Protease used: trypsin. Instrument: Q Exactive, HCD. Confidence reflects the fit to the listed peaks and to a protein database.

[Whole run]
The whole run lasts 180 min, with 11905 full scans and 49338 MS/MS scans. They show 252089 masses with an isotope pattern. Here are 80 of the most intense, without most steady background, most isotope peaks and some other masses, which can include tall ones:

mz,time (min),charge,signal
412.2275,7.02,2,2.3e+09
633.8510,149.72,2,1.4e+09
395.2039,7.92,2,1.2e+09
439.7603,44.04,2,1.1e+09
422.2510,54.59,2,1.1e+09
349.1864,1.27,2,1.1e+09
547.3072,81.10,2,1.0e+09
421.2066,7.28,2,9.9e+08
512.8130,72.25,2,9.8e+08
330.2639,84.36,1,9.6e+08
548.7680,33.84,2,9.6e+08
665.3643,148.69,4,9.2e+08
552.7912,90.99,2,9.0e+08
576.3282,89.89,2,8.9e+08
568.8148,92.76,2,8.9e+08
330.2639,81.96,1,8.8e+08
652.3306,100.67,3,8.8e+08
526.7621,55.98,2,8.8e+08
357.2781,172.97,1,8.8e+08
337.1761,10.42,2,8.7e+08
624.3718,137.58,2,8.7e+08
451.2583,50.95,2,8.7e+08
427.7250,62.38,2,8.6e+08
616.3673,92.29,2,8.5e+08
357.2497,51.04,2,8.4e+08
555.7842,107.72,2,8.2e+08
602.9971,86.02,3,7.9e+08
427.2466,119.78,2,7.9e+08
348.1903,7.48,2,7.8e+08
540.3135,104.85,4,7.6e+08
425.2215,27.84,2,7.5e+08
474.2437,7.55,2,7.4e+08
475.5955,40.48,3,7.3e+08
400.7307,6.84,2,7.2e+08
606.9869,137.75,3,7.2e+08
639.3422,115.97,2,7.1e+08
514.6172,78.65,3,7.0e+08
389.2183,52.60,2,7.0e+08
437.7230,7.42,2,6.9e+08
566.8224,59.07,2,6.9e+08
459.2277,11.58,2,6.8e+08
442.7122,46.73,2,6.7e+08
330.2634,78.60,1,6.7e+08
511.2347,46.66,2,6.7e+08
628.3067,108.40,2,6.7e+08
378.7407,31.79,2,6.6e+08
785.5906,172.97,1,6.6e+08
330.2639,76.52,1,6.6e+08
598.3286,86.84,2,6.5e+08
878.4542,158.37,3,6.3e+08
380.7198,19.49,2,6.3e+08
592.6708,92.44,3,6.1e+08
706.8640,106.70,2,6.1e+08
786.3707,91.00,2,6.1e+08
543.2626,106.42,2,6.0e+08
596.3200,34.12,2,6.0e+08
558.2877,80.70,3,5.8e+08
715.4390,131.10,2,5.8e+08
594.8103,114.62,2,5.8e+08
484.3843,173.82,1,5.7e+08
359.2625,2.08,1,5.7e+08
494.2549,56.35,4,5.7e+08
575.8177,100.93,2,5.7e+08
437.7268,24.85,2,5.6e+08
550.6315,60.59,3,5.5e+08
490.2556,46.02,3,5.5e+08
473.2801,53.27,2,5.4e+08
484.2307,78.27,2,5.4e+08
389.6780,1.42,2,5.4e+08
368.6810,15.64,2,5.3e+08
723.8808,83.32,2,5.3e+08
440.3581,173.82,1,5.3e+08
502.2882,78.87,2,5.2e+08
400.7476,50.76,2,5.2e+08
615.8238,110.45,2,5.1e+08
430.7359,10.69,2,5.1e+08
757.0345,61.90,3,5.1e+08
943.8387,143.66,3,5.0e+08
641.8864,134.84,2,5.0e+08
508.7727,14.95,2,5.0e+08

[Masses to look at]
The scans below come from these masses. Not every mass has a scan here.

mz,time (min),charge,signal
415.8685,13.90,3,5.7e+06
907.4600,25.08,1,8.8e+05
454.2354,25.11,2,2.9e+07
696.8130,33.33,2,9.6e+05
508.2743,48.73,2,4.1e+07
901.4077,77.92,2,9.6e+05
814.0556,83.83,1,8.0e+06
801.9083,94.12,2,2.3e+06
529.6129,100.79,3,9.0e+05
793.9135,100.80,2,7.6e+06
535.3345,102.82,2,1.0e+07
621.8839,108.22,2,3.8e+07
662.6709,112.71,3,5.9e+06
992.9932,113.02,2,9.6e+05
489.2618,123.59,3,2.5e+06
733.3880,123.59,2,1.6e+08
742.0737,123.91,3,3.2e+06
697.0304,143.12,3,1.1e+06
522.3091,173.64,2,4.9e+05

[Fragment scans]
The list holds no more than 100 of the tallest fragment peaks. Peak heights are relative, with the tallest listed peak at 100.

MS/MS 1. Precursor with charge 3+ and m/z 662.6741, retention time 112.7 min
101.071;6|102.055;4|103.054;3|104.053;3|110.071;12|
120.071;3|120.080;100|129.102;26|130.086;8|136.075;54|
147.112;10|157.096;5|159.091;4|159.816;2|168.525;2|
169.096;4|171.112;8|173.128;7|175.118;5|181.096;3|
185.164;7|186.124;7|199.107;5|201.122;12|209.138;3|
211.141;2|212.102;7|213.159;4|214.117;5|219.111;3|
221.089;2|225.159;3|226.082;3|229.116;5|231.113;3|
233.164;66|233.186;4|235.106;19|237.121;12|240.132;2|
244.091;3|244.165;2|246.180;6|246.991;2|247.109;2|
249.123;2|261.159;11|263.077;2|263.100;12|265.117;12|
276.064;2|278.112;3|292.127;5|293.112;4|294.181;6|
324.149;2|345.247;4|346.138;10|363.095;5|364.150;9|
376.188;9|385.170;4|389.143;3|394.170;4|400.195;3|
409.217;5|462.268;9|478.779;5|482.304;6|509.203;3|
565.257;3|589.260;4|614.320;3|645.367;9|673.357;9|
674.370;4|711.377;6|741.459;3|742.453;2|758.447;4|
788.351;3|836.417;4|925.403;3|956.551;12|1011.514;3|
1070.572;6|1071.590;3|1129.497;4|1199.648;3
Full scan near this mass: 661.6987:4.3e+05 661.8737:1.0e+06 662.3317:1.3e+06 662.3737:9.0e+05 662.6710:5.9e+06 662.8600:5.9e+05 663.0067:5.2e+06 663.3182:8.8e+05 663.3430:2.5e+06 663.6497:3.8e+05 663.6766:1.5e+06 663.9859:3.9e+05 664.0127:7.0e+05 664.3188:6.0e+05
Annotated peaks: none made
Sequences that fit: no peptide assigned

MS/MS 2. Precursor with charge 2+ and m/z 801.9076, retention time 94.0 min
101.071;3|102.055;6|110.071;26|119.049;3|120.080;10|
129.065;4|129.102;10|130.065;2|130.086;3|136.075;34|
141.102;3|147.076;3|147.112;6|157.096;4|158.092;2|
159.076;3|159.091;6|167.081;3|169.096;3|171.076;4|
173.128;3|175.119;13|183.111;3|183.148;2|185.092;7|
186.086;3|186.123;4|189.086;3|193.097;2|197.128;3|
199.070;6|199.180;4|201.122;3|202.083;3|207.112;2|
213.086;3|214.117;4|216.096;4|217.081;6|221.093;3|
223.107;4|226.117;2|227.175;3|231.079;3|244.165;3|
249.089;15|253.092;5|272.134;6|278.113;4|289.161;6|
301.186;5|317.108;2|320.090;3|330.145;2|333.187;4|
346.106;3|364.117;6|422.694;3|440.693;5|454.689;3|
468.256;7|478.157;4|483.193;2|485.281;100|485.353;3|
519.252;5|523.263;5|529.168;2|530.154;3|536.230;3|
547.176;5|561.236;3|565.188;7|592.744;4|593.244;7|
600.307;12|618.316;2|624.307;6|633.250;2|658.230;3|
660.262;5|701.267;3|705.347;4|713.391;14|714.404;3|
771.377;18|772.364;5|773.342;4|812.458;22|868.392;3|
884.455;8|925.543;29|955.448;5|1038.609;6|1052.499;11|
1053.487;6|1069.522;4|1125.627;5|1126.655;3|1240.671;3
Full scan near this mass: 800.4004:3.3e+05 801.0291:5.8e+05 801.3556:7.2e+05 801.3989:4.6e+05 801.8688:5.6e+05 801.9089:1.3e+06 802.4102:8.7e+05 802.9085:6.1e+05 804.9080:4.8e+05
Annotated peaks: 175.119 -> y1 +R, 289.161 -> y2 +N, 485.281 -> y4 +PV, 600.307 -> y5 +D, 713.391 -> y6 +L, 812.458 -> y7 +V, 925.543 -> y8 +I, 249.089 -> b2 +M(+15.99)T, 364.117 -> b3 +D, 478.157 -> b4 +N, 565.188 -> b5 +S, 158.092 -> y1-NH3, 272.134 -> y2-NH3, 468.256 -> y4-NH3, 185.092 -> b2-CH4SO, 231.079 -> b2-H2O, 346.106 -> b3-H2O, 547.176 -> b5-H2O, 660.262 -> b6-H2O, 773.342 -> b7-H2O, 221.093 -> a2, 173.128 -> int SI-CO, 183.111 -> int SI-H2O, 186.123 -> int VN-CO, 189.086 -> int TD-CO, 197.128 -> int PV, 199.070 -> int TD-H2O, 199.180 -> int II-CO, 201.122 -> int SI, 202.083 -> int NS, 213.086 -> int DP, 214.117 -> int VN, 217.081 -> int TD, 227.175 -> int II, 317.108 -> int DNS
Sequences that fit:
- M(+15.99)TDNSIIVLDPVNR (prob. 0.99)

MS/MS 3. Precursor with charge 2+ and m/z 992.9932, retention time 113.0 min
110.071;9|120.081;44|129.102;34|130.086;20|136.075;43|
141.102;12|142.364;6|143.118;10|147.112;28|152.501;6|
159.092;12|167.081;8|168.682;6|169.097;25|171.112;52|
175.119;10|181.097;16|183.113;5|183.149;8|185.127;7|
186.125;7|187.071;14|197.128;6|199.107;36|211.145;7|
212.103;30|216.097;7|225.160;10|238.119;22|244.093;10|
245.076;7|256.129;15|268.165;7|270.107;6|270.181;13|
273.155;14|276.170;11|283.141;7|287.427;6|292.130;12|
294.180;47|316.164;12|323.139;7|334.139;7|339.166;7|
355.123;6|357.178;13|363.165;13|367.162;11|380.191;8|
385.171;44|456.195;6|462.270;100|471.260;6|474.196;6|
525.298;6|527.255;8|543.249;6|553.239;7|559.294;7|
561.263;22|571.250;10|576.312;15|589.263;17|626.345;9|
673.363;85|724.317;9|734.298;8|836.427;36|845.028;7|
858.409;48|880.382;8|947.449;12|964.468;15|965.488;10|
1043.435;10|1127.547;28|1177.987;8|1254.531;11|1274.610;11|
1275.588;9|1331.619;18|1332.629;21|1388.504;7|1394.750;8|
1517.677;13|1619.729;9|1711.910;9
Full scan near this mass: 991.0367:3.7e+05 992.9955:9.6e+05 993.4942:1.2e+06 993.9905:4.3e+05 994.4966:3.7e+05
Annotated peaks: 147.112 -> y1 +K, 294.180 -> y2 +F, 462.270 -> y4 +PA, 576.312 -> y5 +N, 673.363 -> y6 +P, 836.427 -> y7 +Y, 1127.547 -> y9 +YQ, 1274.610 -> y10 +F, 1331.619 -> y11 +G, 858.409 -> y15++, 171.112 -> b2 +LG, 270.181 -> b3 +V, 525.298 -> b6 +PTG, 129.102 -> y1-H2O, 130.086 -> y1-NH3, 276.170 -> y2-H2O, 947.449 -> y8-NH3, 143.118 -> a2, 141.102 -> int PA-CO, 169.097 -> int PA, 181.097 -> int PT-H2O, 187.071 -> int GE, 197.128 -> int VP, 199.107 -> int PT, 212.103 -> int PN, 238.119 -> int PTG-H2O, 244.093 -> int GEG, 256.129 -> int PTG, 283.141 -> int NPA, 292.130 -> int YQ, 316.164 -> int PAF, 334.139 -> int EGF, 380.191 -> int PNPA, 385.171 -> int PTGE, 589.263 -> int PTGEGF, 120.081 -> imm. F, 136.075 -> imm. Y, 1332.629 -> y11 M+1
Sequences that fit:
- LGVPTGEGFYQYPNPAFK (prob. 0.99)

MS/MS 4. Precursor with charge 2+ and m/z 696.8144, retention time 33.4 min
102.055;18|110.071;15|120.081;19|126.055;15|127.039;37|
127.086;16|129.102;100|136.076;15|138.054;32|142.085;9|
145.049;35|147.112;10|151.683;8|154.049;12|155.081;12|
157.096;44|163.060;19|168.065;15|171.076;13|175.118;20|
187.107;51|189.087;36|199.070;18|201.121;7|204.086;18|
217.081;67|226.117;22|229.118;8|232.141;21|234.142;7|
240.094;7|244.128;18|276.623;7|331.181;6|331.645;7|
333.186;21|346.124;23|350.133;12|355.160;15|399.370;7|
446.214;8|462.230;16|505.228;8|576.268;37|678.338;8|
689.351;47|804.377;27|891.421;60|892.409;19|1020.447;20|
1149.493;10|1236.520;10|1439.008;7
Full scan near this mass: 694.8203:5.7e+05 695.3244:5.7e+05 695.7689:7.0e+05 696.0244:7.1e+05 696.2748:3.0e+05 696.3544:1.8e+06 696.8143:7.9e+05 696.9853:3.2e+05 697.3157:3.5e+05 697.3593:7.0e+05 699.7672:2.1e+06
Annotated peaks: 175.118 -> y1 +R, 232.141 -> y2 +G, 333.186 -> y3 +T, 462.230 -> y4 +E, 576.268 -> y5 +N, 689.351 -> y6 +L, 804.377 -> y7 +N(+0.98), 891.421 -> y8 +S, 446.214 -> y8++, 1020.447 -> y9 +E, 1149.493 -> y10 +E, 1236.520 -> y11 +S, 157.096 -> b2 +GV, 244.128 -> b3 +S, 226.117 -> b3-H2O, 355.160 -> b4-H2O, 129.102 -> a2, 187.107 -> int VS, 189.087 -> int SE-CO, 199.070 -> int SE-H2O, 201.121 -> int N(+0.98)L-CO, 217.081 -> int SE, 229.118 -> int N(+0.98)L, 346.124 -> int SEE, 102.055 -> imm. E
Sequences that fit:
- GVSEESN(+0.98)LNETGR (prob. 0.99)

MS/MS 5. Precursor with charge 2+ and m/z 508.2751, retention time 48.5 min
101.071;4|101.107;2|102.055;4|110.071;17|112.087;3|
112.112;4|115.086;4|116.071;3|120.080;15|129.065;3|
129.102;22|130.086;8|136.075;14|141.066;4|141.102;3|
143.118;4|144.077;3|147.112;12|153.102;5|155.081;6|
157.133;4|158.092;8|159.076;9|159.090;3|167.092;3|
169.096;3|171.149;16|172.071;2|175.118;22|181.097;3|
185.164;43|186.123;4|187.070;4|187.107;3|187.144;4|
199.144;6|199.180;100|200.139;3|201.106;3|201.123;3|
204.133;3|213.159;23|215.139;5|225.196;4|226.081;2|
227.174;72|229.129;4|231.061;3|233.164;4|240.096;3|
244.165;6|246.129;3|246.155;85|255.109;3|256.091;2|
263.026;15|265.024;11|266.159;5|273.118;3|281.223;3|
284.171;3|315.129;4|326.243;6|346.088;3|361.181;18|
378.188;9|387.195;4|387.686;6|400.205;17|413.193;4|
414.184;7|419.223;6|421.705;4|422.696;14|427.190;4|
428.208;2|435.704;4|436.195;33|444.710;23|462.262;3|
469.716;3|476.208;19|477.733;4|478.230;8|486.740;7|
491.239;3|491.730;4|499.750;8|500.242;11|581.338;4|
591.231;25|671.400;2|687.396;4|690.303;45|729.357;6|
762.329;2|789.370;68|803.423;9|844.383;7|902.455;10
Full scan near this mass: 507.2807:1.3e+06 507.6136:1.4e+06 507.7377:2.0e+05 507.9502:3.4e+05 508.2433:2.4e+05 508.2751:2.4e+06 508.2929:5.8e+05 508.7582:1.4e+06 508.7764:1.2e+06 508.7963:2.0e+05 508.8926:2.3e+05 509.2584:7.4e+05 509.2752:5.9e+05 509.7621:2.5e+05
Annotated peaks: 175.118 -> y1 +R, 246.155 -> y2 +A, 361.181 -> y3 +D, 476.208 -> y4 +D, 591.231 -> y5 +D, 690.303 -> y6 +V, 789.370 -> y7 +V, 902.455 -> y8 +L, 227.174 -> b2 +IL, 326.243 -> b3 +V, 158.092 -> y1-NH3, 229.129 -> y2-NH3, 199.180 -> a2, 159.076 -> int DA-CO, 171.149 -> int VV-CO, 185.164 -> int LV-CO, 187.070 -> int DA, 199.144 -> int VV, 213.159 -> int LV, 231.061 -> int DD, 346.088 -> int DDD, 112.087 -> imm. R-NH3
Sequences that fit:
- ILVVDDDAR (prob. 0.99)

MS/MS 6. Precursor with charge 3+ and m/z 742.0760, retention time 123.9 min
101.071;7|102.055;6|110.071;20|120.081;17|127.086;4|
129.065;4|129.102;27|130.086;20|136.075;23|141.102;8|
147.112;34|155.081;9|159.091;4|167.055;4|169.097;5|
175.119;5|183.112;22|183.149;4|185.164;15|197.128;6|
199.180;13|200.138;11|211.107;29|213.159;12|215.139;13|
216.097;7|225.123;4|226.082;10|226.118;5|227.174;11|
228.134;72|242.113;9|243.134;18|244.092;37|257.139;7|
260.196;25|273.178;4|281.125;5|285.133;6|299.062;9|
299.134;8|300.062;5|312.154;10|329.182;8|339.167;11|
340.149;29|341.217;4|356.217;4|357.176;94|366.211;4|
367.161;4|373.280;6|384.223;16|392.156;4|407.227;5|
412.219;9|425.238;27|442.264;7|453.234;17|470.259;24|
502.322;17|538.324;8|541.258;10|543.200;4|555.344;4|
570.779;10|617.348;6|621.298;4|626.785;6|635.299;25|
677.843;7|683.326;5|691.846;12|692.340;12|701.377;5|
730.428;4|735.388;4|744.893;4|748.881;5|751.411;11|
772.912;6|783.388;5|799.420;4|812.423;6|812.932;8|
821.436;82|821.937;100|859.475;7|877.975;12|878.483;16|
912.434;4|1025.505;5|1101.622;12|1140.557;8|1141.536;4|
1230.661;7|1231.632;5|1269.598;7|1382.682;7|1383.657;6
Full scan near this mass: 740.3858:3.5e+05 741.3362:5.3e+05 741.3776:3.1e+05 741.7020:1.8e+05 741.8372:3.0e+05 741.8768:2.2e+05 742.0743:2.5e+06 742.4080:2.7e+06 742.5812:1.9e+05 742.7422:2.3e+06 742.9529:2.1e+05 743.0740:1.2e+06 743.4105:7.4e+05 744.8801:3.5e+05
Annotated peaks: 147.112 -> y1 +K, 260.196 -> y2 +I, 373.280 -> y3 +I, 502.322 -> y4 +E, 617.348 -> y5 +D, 730.428 -> y6 +L, 859.475 -> y7 +E, 1101.622 -> y9 +GK(+57.02), 1230.661 -> y10 +E, 772.912 -> y14++, 821.436 -> y15++ +P, 877.975 -> y16++ +L, 228.134 -> b2 +LN, 357.176 -> b3 +E, 470.259 -> b4 +L, 129.102 -> y1-H2O, 130.086 -> y1-NH3, 735.388 -> y13-H2O++, 812.423 -> y15-H2O++, 211.107 -> b2-NH3, 339.167 -> b3-H2O, 340.149 -> b3-NH3, 453.234 -> b4-NH3, 200.138 -> a2, 329.182 -> a3, 442.264 -> a4, 127.086 -> int PG-CO, 155.081 -> int PG, 199.180 -> int LL-CO, 215.139 -> int EL-CO, 216.097 -> int NE-CO, 225.123 -> int EL-H2O, 226.082 -> int NE-H2O, 227.174 -> int LL, 242.113 -> int PGS, 243.134 -> int EL, 244.092 -> int NE, 299.134 -> int PGSG, 356.217 -> int ELL, 412.219 -> int PGSGL, 541.258 -> int PGSGLE, 102.055 -> imm. E, 812.932 -> y15-H2O++ M+1, 821.937 -> y15++ M+1, 878.483 -> y16++ M+1
Sequences that fit:
- LNELLPGSGLEGK(+57.02)ELDEIIK (prob. 0.75)

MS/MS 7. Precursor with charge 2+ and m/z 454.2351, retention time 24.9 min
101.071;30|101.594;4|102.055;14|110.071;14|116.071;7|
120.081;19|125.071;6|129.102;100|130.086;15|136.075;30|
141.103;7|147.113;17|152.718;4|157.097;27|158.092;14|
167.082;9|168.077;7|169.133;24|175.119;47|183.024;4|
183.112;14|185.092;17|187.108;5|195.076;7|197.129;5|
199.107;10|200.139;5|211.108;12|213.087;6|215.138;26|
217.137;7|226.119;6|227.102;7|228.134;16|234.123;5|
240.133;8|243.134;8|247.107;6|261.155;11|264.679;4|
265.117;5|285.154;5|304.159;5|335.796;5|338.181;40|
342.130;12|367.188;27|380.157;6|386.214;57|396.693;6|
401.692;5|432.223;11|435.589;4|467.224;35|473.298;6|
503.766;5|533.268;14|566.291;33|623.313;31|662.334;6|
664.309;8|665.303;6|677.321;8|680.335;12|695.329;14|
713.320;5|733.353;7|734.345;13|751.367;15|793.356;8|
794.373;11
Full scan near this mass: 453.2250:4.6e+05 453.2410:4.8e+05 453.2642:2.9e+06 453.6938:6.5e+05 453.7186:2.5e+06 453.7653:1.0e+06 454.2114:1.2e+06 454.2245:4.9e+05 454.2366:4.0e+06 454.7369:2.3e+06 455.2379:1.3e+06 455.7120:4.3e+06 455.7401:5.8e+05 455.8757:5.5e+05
Annotated peaks: 147.113 -> y1 +K, 261.155 -> y2 +N, 432.223 -> y4 +GN, 680.335 -> y6 +FT, 794.373 -> y7 +N, 228.134 -> b2 +IN, 533.268 -> b5 +FTG, 129.102 -> y1-H2O, 130.086 -> y1-NH3, 211.108 -> b2-NH3, 200.139 -> a2, 120.081 -> imm. F
Sequences that fit:
- INFTGNNK (prob. 0.90)

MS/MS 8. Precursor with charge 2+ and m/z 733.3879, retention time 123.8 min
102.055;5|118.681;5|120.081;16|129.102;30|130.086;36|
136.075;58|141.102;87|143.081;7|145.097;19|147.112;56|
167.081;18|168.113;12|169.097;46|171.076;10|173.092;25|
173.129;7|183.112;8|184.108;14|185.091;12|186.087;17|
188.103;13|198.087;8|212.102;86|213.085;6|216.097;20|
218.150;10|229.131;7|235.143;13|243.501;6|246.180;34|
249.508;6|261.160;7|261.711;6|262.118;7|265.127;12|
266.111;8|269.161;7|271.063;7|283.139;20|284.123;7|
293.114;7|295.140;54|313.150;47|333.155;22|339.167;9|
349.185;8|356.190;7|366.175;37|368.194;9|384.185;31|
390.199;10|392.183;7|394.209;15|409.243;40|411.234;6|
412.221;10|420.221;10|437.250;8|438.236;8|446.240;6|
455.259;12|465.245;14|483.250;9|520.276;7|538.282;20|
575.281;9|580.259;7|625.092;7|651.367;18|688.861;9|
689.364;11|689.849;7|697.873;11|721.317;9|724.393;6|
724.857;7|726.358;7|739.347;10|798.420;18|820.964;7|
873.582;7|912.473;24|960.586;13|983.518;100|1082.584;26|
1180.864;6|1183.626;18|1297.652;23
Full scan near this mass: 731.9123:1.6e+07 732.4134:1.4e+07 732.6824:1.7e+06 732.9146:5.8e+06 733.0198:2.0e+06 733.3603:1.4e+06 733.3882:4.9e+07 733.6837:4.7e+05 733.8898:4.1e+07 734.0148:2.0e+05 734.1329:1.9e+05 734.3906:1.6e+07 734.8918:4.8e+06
Annotated peaks: 147.112 -> y1 +K, 246.180 -> y2 +V, 409.243 -> y3 +Y, 538.282 -> y4 +E, 651.367 -> y5 +L, 912.473 -> y7 +NF, 983.518 -> y8 +A, 1082.584 -> y9 +V, 1183.626 -> y10 +T, 697.873 -> y12++ +PN, 169.097 -> b2 +AP, 283.139 -> b3 +N, 384.185 -> b4 +T, 483.250 -> b5 +V, 129.102 -> y1-H2O, 130.086 -> y1-NH3, 520.276 -> y4-H2O, 688.861 -> y12-H2O++, 689.364 -> y12-NH3++, 265.127 -> b3-H2O, 266.111 -> b3-NH3, 366.175 -> b4-H2O, 465.245 -> b5-H2O, 141.102 -> a2, 356.190 -> a4, 455.259 -> a5, 184.108 -> int PN-CO, 186.087 -> int AN, 188.103 -> int NT-CO, 198.087 -> int NT-H2O, 212.102 -> int PN, 216.097 -> int NT, 261.160 -> int FL, 262.118 -> int NF, 293.114 -> int EY, 295.140 -> int PNT-H2O, 313.150 -> int PNT, 333.155 -> int ANF, 390.199 -> int FLE, 392.183 -> int EYV, 446.240 -> int ANFL, 102.055 -> imm. E, 120.081 -> imm. F, 136.075 -> imm. Y
Sequences that fit:
- APNTVANFLEYVK (prob. 0.99)

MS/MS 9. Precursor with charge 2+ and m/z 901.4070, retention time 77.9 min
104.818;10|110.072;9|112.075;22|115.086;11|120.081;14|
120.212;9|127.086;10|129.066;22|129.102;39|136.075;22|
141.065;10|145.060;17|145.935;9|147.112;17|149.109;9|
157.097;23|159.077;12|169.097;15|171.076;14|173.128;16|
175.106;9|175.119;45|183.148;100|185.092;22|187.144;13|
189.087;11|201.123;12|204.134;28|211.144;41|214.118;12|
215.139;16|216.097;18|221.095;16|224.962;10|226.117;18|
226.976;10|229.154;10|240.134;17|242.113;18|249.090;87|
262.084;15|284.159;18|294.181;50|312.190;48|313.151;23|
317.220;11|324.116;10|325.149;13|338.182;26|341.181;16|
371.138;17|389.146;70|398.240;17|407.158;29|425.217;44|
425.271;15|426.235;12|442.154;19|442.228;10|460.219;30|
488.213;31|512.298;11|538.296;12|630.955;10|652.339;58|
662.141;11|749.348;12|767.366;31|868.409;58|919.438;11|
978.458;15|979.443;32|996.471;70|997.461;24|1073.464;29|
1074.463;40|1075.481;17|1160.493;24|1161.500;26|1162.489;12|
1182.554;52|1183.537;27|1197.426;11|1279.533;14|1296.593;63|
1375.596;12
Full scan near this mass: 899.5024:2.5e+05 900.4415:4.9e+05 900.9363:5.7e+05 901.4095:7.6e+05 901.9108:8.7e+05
Annotated peaks: 175.119 -> y1 +R, 338.182 -> y2 +Y, 425.217 -> y3 +S, 538.296 -> y4 +L, 652.339 -> y5 +N, 767.366 -> y6 +D, 868.409 -> y7 +T, 996.471 -> y8 +Q, 1182.554 -> y9 +W, 1296.593 -> y10 +N, 249.090 -> b2 +M(+15.99)T, 407.158 -> b4 +GT, 749.348 -> y6-H2O, 978.458 -> y8-H2O, 979.443 -> y8-NH3, 185.092 -> b2-CH4SO, 242.113 -> b3-CH4SO, 389.146 -> b4-H2O, 442.228 -> b5-CH4SO, 488.213 -> b5-H2O, 221.095 -> a2, 136.075 -> imm. Y
Sequences that fit:
- M(+15.99)TGTVNWQTDNLSYR (prob. 0.99)

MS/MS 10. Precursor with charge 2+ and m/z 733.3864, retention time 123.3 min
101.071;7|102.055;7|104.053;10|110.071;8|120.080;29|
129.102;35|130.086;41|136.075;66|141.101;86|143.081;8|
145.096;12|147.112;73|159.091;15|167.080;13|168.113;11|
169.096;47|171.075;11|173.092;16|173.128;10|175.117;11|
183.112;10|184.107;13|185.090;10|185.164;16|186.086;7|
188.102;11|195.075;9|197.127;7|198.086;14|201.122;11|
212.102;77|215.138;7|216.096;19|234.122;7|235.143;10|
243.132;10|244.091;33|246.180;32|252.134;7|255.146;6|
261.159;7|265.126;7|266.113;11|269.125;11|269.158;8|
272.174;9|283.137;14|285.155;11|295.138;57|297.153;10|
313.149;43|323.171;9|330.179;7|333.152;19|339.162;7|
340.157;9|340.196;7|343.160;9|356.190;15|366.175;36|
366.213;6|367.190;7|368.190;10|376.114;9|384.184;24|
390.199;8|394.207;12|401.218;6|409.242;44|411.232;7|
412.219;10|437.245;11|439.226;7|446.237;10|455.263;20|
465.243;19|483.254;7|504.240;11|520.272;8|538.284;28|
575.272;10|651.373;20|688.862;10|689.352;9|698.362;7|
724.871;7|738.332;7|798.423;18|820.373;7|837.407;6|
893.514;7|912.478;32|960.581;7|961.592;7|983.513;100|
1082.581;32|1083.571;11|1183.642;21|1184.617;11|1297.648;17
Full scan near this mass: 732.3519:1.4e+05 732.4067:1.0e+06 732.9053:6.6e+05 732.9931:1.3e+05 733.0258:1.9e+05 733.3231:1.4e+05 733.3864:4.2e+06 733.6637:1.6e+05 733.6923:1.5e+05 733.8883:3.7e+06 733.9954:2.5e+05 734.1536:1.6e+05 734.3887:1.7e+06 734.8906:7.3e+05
The same precursor as scan 8. Shared peaks include that scan's y1, y2, y3, y4, y5, y7, y8 and y9.
Annotated peaks: 147.112 -> y1 +K, 246.180 -> y2 +V, 409.242 -> y3 +Y, 538.284 -> y4 +E, 651.373 -> y5 +L, 912.478 -> y7 +NF, 983.513 -> y8 +A, 1082.581 -> y9 +V, 169.096 -> b2 +AP, 283.137 -> b3 +N, 384.184 -> b4 +T, 483.254 -> b5 +V, 129.102 -> y1-H2O, 130.086 -> y1-NH3, 520.272 -> y4-H2O, 688.862 -> y12-H2O++, 689.352 -> y12-NH3++, 265.126 -> b3-H2O, 266.113 -> b3-NH3, 366.175 -> b4-H2O, 465.243 -> b5-H2O, 141.101 -> a2, 255.146 -> a3, 356.190 -> a4, 724.871 -> precursor-NH3++, 173.128 -> int TV-CO, 183.112 -> int TV-H2O, 184.107 -> int PN-CO, 186.086 -> int AN, 188.102 -> int NT-CO, 198.086 -> int NT-H2O, 201.122 -> int TV, 212.102 -> int PN, 215.138 -> int LE-CO, 216.096 -> int NT, 243.132 -> int LE, 261.159 -> int FL, 285.155 -> int VAN, 295.138 -> int PNT-H2O, 313.149 -> int PNT, 333.152 -> int ANF, 390.199 -> int FLE, 412.219 -> int PNTV, 446.237 -> int ANFL, 504.240 -> int NFLE, 102.055 -> imm. E, 120.080 -> imm. F, 136.075 -> imm. Y
Sequences that fit:
- APNTVANFLEYVK (prob. 0.99)

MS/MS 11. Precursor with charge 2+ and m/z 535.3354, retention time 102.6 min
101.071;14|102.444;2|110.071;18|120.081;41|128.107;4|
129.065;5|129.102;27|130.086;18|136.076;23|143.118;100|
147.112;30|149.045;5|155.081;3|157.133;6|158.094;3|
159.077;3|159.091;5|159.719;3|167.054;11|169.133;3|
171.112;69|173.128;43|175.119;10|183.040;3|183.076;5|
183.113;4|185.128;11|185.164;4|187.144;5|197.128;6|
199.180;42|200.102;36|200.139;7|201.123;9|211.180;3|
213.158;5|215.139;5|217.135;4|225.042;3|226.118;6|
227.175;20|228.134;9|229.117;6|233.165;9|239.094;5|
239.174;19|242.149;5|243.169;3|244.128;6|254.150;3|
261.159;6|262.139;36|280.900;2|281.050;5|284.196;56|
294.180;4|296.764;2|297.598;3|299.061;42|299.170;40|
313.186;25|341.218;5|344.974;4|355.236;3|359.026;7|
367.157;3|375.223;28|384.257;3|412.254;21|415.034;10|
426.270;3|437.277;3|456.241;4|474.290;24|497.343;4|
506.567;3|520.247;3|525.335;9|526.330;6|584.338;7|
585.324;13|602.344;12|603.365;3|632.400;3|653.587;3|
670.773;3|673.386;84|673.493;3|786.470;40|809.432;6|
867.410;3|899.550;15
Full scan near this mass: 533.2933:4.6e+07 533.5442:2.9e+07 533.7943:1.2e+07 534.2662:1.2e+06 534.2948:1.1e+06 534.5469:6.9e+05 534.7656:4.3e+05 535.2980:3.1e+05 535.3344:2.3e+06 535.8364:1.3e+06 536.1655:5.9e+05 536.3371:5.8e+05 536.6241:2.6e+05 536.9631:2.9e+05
Annotated peaks: 147.112 -> y1 +K, 262.139 -> y2 +D, 375.223 -> y3 +I, 474.290 -> y4 +V, 602.344 -> y5 +Q, 673.386 -> y6 +A, 786.470 -> y7 +L, 899.550 -> y8 +L, 171.112 -> b2 +GL, 284.196 -> b3 +L, 129.102 -> y1-H2O, 130.086 -> y1-NH3, 244.128 -> y2-H2O, 584.338 -> y5-H2O, 585.324 -> y5-NH3, 143.118 -> a2, 526.330 -> precursor-H2O++, 157.133 -> int LA-CO, 185.128 -> int LA, 185.164 -> int VI-CO, 199.180 -> int LL-CO, 200.102 -> int AQ, 200.139 -> int QV-CO, 201.123 -> int ID-CO, 213.158 -> int VI, 227.175 -> int LL, 228.134 -> int QV, 229.117 -> int ID, 299.170 -> int AQV, 313.186 -> int LAQ, 341.218 -> int QVI, 412.254 -> int LAQV, 426.270 -> int LLAQ, 456.241 -> int QVID, 101.071 -> imm. Q
Sequences that fit:
- GLLLAQVIDK (prob. 0.99)

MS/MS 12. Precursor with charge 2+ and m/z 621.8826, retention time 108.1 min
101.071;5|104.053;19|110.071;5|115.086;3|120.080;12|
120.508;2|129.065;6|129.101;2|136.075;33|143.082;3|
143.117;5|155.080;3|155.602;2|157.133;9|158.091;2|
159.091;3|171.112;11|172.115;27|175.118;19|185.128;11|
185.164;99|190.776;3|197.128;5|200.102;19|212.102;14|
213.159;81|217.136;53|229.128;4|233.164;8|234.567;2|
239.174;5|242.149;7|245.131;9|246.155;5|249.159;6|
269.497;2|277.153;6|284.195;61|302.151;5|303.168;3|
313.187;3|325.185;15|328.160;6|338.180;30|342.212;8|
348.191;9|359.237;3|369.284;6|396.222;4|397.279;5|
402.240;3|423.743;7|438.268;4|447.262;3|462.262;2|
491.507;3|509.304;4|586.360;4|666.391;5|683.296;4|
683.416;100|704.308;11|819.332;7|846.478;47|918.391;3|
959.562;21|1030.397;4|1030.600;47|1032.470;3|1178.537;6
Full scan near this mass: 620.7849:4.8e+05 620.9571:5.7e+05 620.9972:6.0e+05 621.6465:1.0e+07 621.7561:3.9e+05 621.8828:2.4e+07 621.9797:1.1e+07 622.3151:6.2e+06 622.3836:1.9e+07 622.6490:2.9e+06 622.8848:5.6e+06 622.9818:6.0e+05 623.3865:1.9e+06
Annotated peaks: 175.118 -> y1 +R, 246.155 -> y2 +A, 359.237 -> y3 +I, 586.360 -> y5 +NL, 683.416 -> y6 +P, 342.212 -> y6++, 846.478 -> y7 +Y, 423.743 -> y7++, 959.562 -> y8 +L, 1030.600 -> y9 +A, 213.159 -> b2 +LV, 284.195 -> b3 +A, 397.279 -> b4 +L, 158.091 -> y1-NH3, 229.128 -> y2-NH3, 666.391 -> y6-NH3, 185.164 -> a2, 369.284 -> a4, 143.117 -> int VA-CO, 157.133 -> int AL-CO, 171.112 -> int VA, 185.128 -> int AL, 212.102 -> int PN, 249.159 -> int LY-CO, 277.153 -> int LY, 325.185 -> int PNL, 348.191 -> int ALY, 438.268 -> int PNLI, 509.304 -> int PNLIA, 136.075 -> imm. Y
Sequences that fit:
- LVALYPNLIAR (prob. 0.99)

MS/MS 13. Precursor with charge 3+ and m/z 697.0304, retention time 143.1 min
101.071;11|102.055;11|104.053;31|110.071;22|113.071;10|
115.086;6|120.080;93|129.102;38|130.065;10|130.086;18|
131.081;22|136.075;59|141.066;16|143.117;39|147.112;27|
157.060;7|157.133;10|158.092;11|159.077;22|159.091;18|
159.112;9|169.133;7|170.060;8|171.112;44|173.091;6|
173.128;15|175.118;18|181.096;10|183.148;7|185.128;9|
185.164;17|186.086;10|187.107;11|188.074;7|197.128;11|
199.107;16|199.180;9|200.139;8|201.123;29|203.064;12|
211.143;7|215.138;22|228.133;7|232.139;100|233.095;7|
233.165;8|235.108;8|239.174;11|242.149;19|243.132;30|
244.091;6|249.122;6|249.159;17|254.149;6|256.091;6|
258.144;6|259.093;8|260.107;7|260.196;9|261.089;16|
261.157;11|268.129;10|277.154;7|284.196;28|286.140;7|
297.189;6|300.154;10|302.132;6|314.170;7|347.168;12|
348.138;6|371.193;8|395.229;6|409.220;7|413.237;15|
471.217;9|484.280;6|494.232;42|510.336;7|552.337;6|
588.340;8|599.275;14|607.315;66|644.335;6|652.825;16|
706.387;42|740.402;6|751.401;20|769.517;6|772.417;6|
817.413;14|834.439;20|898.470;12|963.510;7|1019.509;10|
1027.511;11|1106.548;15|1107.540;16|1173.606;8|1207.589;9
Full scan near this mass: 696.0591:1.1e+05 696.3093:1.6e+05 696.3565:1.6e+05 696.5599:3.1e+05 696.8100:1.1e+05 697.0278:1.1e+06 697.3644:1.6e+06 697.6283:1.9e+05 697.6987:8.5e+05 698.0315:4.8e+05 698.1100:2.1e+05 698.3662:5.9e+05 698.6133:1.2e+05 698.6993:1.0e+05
Annotated peaks: 175.118 -> y1 +R, 232.139 -> y2 +G, 347.168 -> y3 +D, 494.232 -> y4 +F, 607.315 -> y5 +L, 706.387 -> y6 +V, 834.439 -> y7 +Q, 1019.509 -> y9 +GQ, 1106.548 -> y10 +S, 1207.589 -> y11 +T, 652.825 -> y12++ +P, 171.112 -> b2 +GL, 284.196 -> b3 +L, 413.237 -> b4 +E, 158.092 -> y1-NH3, 817.413 -> y7-NH3, 409.220 -> y7-NH3++, 395.229 -> b4-H2O, 143.117 -> a2, 157.133 -> int LA-CO, 181.096 -> int PT-H2O, 185.128 -> int LA, 186.086 -> int GQ, 199.107 -> int PT, 200.139 -> int QV-CO, 215.138 -> int LE-CO, 228.133 -> int QV, 233.165 -> int LF-CO, 242.149 -> int LAG, 243.132 -> int LE, 260.107 -> int AGM, 261.157 -> int LF, 268.129 -> int PTS-H2O, 286.140 -> int PTS, 314.170 -> int ELA, 371.193 -> int ELAG, 471.217 -> int PTSGQ, 599.275 -> int PTSGQQ, 101.071 -> imm. Q, 102.055 -> imm. E, 104.053 -> imm. M, 120.080 -> imm. F
Sequences that fit:
- GLLELAGMPTSGQQVLFDGR (prob. 0.99)

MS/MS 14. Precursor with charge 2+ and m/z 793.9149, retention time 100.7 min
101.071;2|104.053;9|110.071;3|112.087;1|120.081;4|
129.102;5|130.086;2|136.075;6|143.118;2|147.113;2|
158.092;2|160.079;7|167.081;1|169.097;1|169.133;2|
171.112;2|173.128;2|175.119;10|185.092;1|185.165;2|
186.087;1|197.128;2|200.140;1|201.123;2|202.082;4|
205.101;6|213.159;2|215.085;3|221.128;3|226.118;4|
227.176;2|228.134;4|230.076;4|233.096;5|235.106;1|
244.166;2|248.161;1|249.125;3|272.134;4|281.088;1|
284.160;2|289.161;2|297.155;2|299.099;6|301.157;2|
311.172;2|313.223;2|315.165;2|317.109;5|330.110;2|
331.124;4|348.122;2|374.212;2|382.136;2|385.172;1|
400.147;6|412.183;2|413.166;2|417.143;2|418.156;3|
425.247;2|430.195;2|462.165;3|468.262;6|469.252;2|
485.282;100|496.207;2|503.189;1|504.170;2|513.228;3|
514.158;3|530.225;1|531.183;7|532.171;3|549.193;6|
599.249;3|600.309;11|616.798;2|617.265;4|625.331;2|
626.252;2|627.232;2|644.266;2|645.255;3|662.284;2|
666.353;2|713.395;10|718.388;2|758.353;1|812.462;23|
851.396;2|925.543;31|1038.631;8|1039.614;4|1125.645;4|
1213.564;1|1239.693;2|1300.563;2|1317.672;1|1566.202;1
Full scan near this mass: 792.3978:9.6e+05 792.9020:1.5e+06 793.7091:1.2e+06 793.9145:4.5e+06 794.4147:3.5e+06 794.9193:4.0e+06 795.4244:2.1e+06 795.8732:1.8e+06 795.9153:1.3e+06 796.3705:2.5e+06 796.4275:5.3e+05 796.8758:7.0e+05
Against scan 2, this peptide measures about 15.99 Da lighter. Recurring here: that scan's y1, y2, y4, y5, y6, y7 and y8. Moved by the same mass: that scan's b4 to 462.165, b5 to 549.193.
Annotated peaks: 175.119 -> y1 +R, 289.161 -> y2 +N, 485.282 -> y4 +PV, 600.309 -> y5 +D, 713.395 -> y6 +L, 812.462 -> y7 +V, 925.543 -> y8 +I, 1038.631 -> y9 +I, 1125.645 -> y10 +S, 1239.693 -> y11 +N, 233.096 -> b2 +MT, 348.122 -> b3 +D, 462.165 -> b4 +N, 549.193 -> b5 +S, 662.284 -> b6 +I, 158.092 -> y1-NH3, 272.134 -> y2-NH3, 468.262 -> y4-NH3, 215.085 -> b2-H2O, 330.110 -> b3-H2O, 531.183 -> b5-H2O, 532.171 -> b5-NH3, 644.266 -> b6-H2O, 645.255 -> b6-NH3, 205.101 -> a2, 169.133 -> int PV-CO, 173.128 -> int SI-CO, 185.165 -> int IV-CO, 197.128 -> int PV, 201.123 -> int SI, 202.082 -> int NS, 213.159 -> int IV, 227.176 -> int II, 230.076 -> int DN, 297.155 -> int NSI-H2O, 299.099 -> int DNS-H2O, 311.172 -> int PVN, 315.165 -> int NSI, 317.109 -> int DNS, 331.124 -> int TDN, 418.156 -> int TDNS, 430.195 -> int DNSI, 104.053 -> imm. M, 112.087 -> imm. R-NH3
Sequences that fit:
- MTDNSIIVLDPVNR (prob. 0.99)

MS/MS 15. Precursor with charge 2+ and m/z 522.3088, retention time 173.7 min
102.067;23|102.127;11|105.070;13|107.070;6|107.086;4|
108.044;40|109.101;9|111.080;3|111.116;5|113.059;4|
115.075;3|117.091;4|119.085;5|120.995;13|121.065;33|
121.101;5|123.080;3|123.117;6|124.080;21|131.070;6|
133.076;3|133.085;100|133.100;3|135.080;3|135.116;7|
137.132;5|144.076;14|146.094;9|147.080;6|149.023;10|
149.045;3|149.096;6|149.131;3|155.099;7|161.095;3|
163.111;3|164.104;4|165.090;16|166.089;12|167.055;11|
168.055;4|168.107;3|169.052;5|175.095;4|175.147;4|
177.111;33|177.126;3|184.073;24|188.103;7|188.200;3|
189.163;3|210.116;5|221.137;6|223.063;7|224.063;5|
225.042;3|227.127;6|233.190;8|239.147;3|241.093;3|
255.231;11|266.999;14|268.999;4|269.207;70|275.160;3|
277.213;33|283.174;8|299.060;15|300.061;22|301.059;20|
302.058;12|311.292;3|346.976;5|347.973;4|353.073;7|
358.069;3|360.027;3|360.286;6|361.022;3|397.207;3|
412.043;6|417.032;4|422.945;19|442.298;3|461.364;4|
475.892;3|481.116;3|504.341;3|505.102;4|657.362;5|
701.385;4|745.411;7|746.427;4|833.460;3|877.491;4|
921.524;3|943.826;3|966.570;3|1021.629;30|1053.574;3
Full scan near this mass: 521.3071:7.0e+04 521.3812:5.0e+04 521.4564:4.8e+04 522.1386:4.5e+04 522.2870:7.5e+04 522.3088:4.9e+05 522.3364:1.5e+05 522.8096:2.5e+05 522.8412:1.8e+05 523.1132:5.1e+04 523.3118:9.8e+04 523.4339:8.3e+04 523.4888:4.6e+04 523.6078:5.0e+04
Annotated peaks: none made
Sequences that fit: none found

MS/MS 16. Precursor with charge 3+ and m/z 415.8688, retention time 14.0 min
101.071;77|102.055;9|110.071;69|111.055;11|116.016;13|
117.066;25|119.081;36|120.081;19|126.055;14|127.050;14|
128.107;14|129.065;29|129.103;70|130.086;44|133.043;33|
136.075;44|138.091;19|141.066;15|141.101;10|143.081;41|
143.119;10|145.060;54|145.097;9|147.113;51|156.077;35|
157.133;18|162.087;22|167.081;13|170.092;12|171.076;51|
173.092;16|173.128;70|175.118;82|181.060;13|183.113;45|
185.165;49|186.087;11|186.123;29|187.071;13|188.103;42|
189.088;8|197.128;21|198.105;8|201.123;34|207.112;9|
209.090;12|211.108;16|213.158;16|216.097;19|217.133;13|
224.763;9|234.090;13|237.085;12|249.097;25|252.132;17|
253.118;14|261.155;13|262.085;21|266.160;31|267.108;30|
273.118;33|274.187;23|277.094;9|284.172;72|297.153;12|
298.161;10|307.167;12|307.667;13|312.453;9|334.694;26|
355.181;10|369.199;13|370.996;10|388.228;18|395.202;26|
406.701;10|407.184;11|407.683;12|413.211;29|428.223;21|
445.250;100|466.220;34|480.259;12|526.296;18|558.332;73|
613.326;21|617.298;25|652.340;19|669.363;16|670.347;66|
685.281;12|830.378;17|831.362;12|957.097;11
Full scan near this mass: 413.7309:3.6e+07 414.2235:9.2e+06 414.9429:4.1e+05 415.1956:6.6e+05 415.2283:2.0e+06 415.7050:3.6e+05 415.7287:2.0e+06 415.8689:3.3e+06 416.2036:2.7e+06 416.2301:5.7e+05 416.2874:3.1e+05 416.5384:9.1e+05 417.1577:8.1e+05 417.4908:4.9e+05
Annotated peaks: 147.113 -> y1 +K, 284.172 -> y2 +H, 413.211 -> y3 +E, 207.112 -> y3++, 526.296 -> y4 +I, 613.326 -> y5 +S, 307.167 -> y5++, 670.347 -> y6 +G, 830.378 -> y7 +C(+57.02), 466.220 -> y8++ +T, 216.097 -> b2 +NT, 129.103 -> y1-H2O, 130.086 -> y1-NH3, 266.160 -> y2-H2O, 395.202 -> y3-H2O, 198.105 -> y3-H2O++, 298.161 -> y5-H2O++, 652.340 -> y6-H2O, 407.184 -> y7-NH3++, 297.153 -> b3-H2O, 188.103 -> a2, 102.055 -> imm. E, 110.071 -> imm. H, 133.043 -> imm. C(cam)
Sequences that fit:
- NTVTC(+57.02)GSIEHK (prob. 0.99)

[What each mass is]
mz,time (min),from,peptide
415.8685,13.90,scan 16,NTVTC(+57.02)GSIEHK
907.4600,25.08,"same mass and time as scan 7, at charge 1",INFTGNNK
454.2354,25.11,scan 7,INFTGNNK
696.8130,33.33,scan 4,GVSEESN(+0.98)LNETGR
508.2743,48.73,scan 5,ILVVDDDAR
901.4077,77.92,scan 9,M(+15.99)TGTVNWQTDNLSYR
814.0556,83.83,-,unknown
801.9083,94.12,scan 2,M(+15.99)TDNSIIVLDPVNR
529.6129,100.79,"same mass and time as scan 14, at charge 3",MTDNSIIVLDPVNR
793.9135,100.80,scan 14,MTDNSIIVLDPVNR
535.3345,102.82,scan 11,GLLLAQVIDK
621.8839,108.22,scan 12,LVALYPNLIAR
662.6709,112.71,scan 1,unknown
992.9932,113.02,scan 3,LGVPTGEGFYQYPNPAFK
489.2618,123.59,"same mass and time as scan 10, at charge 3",APNTVANFLEYVK
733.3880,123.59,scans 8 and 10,APNTVANFLEYVK
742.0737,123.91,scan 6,LNELLPGSGLEGK(+57.02)ELDEIIK (uncertain)
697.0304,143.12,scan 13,GLLELAGMPTSGQQVLFDGR
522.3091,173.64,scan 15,unknown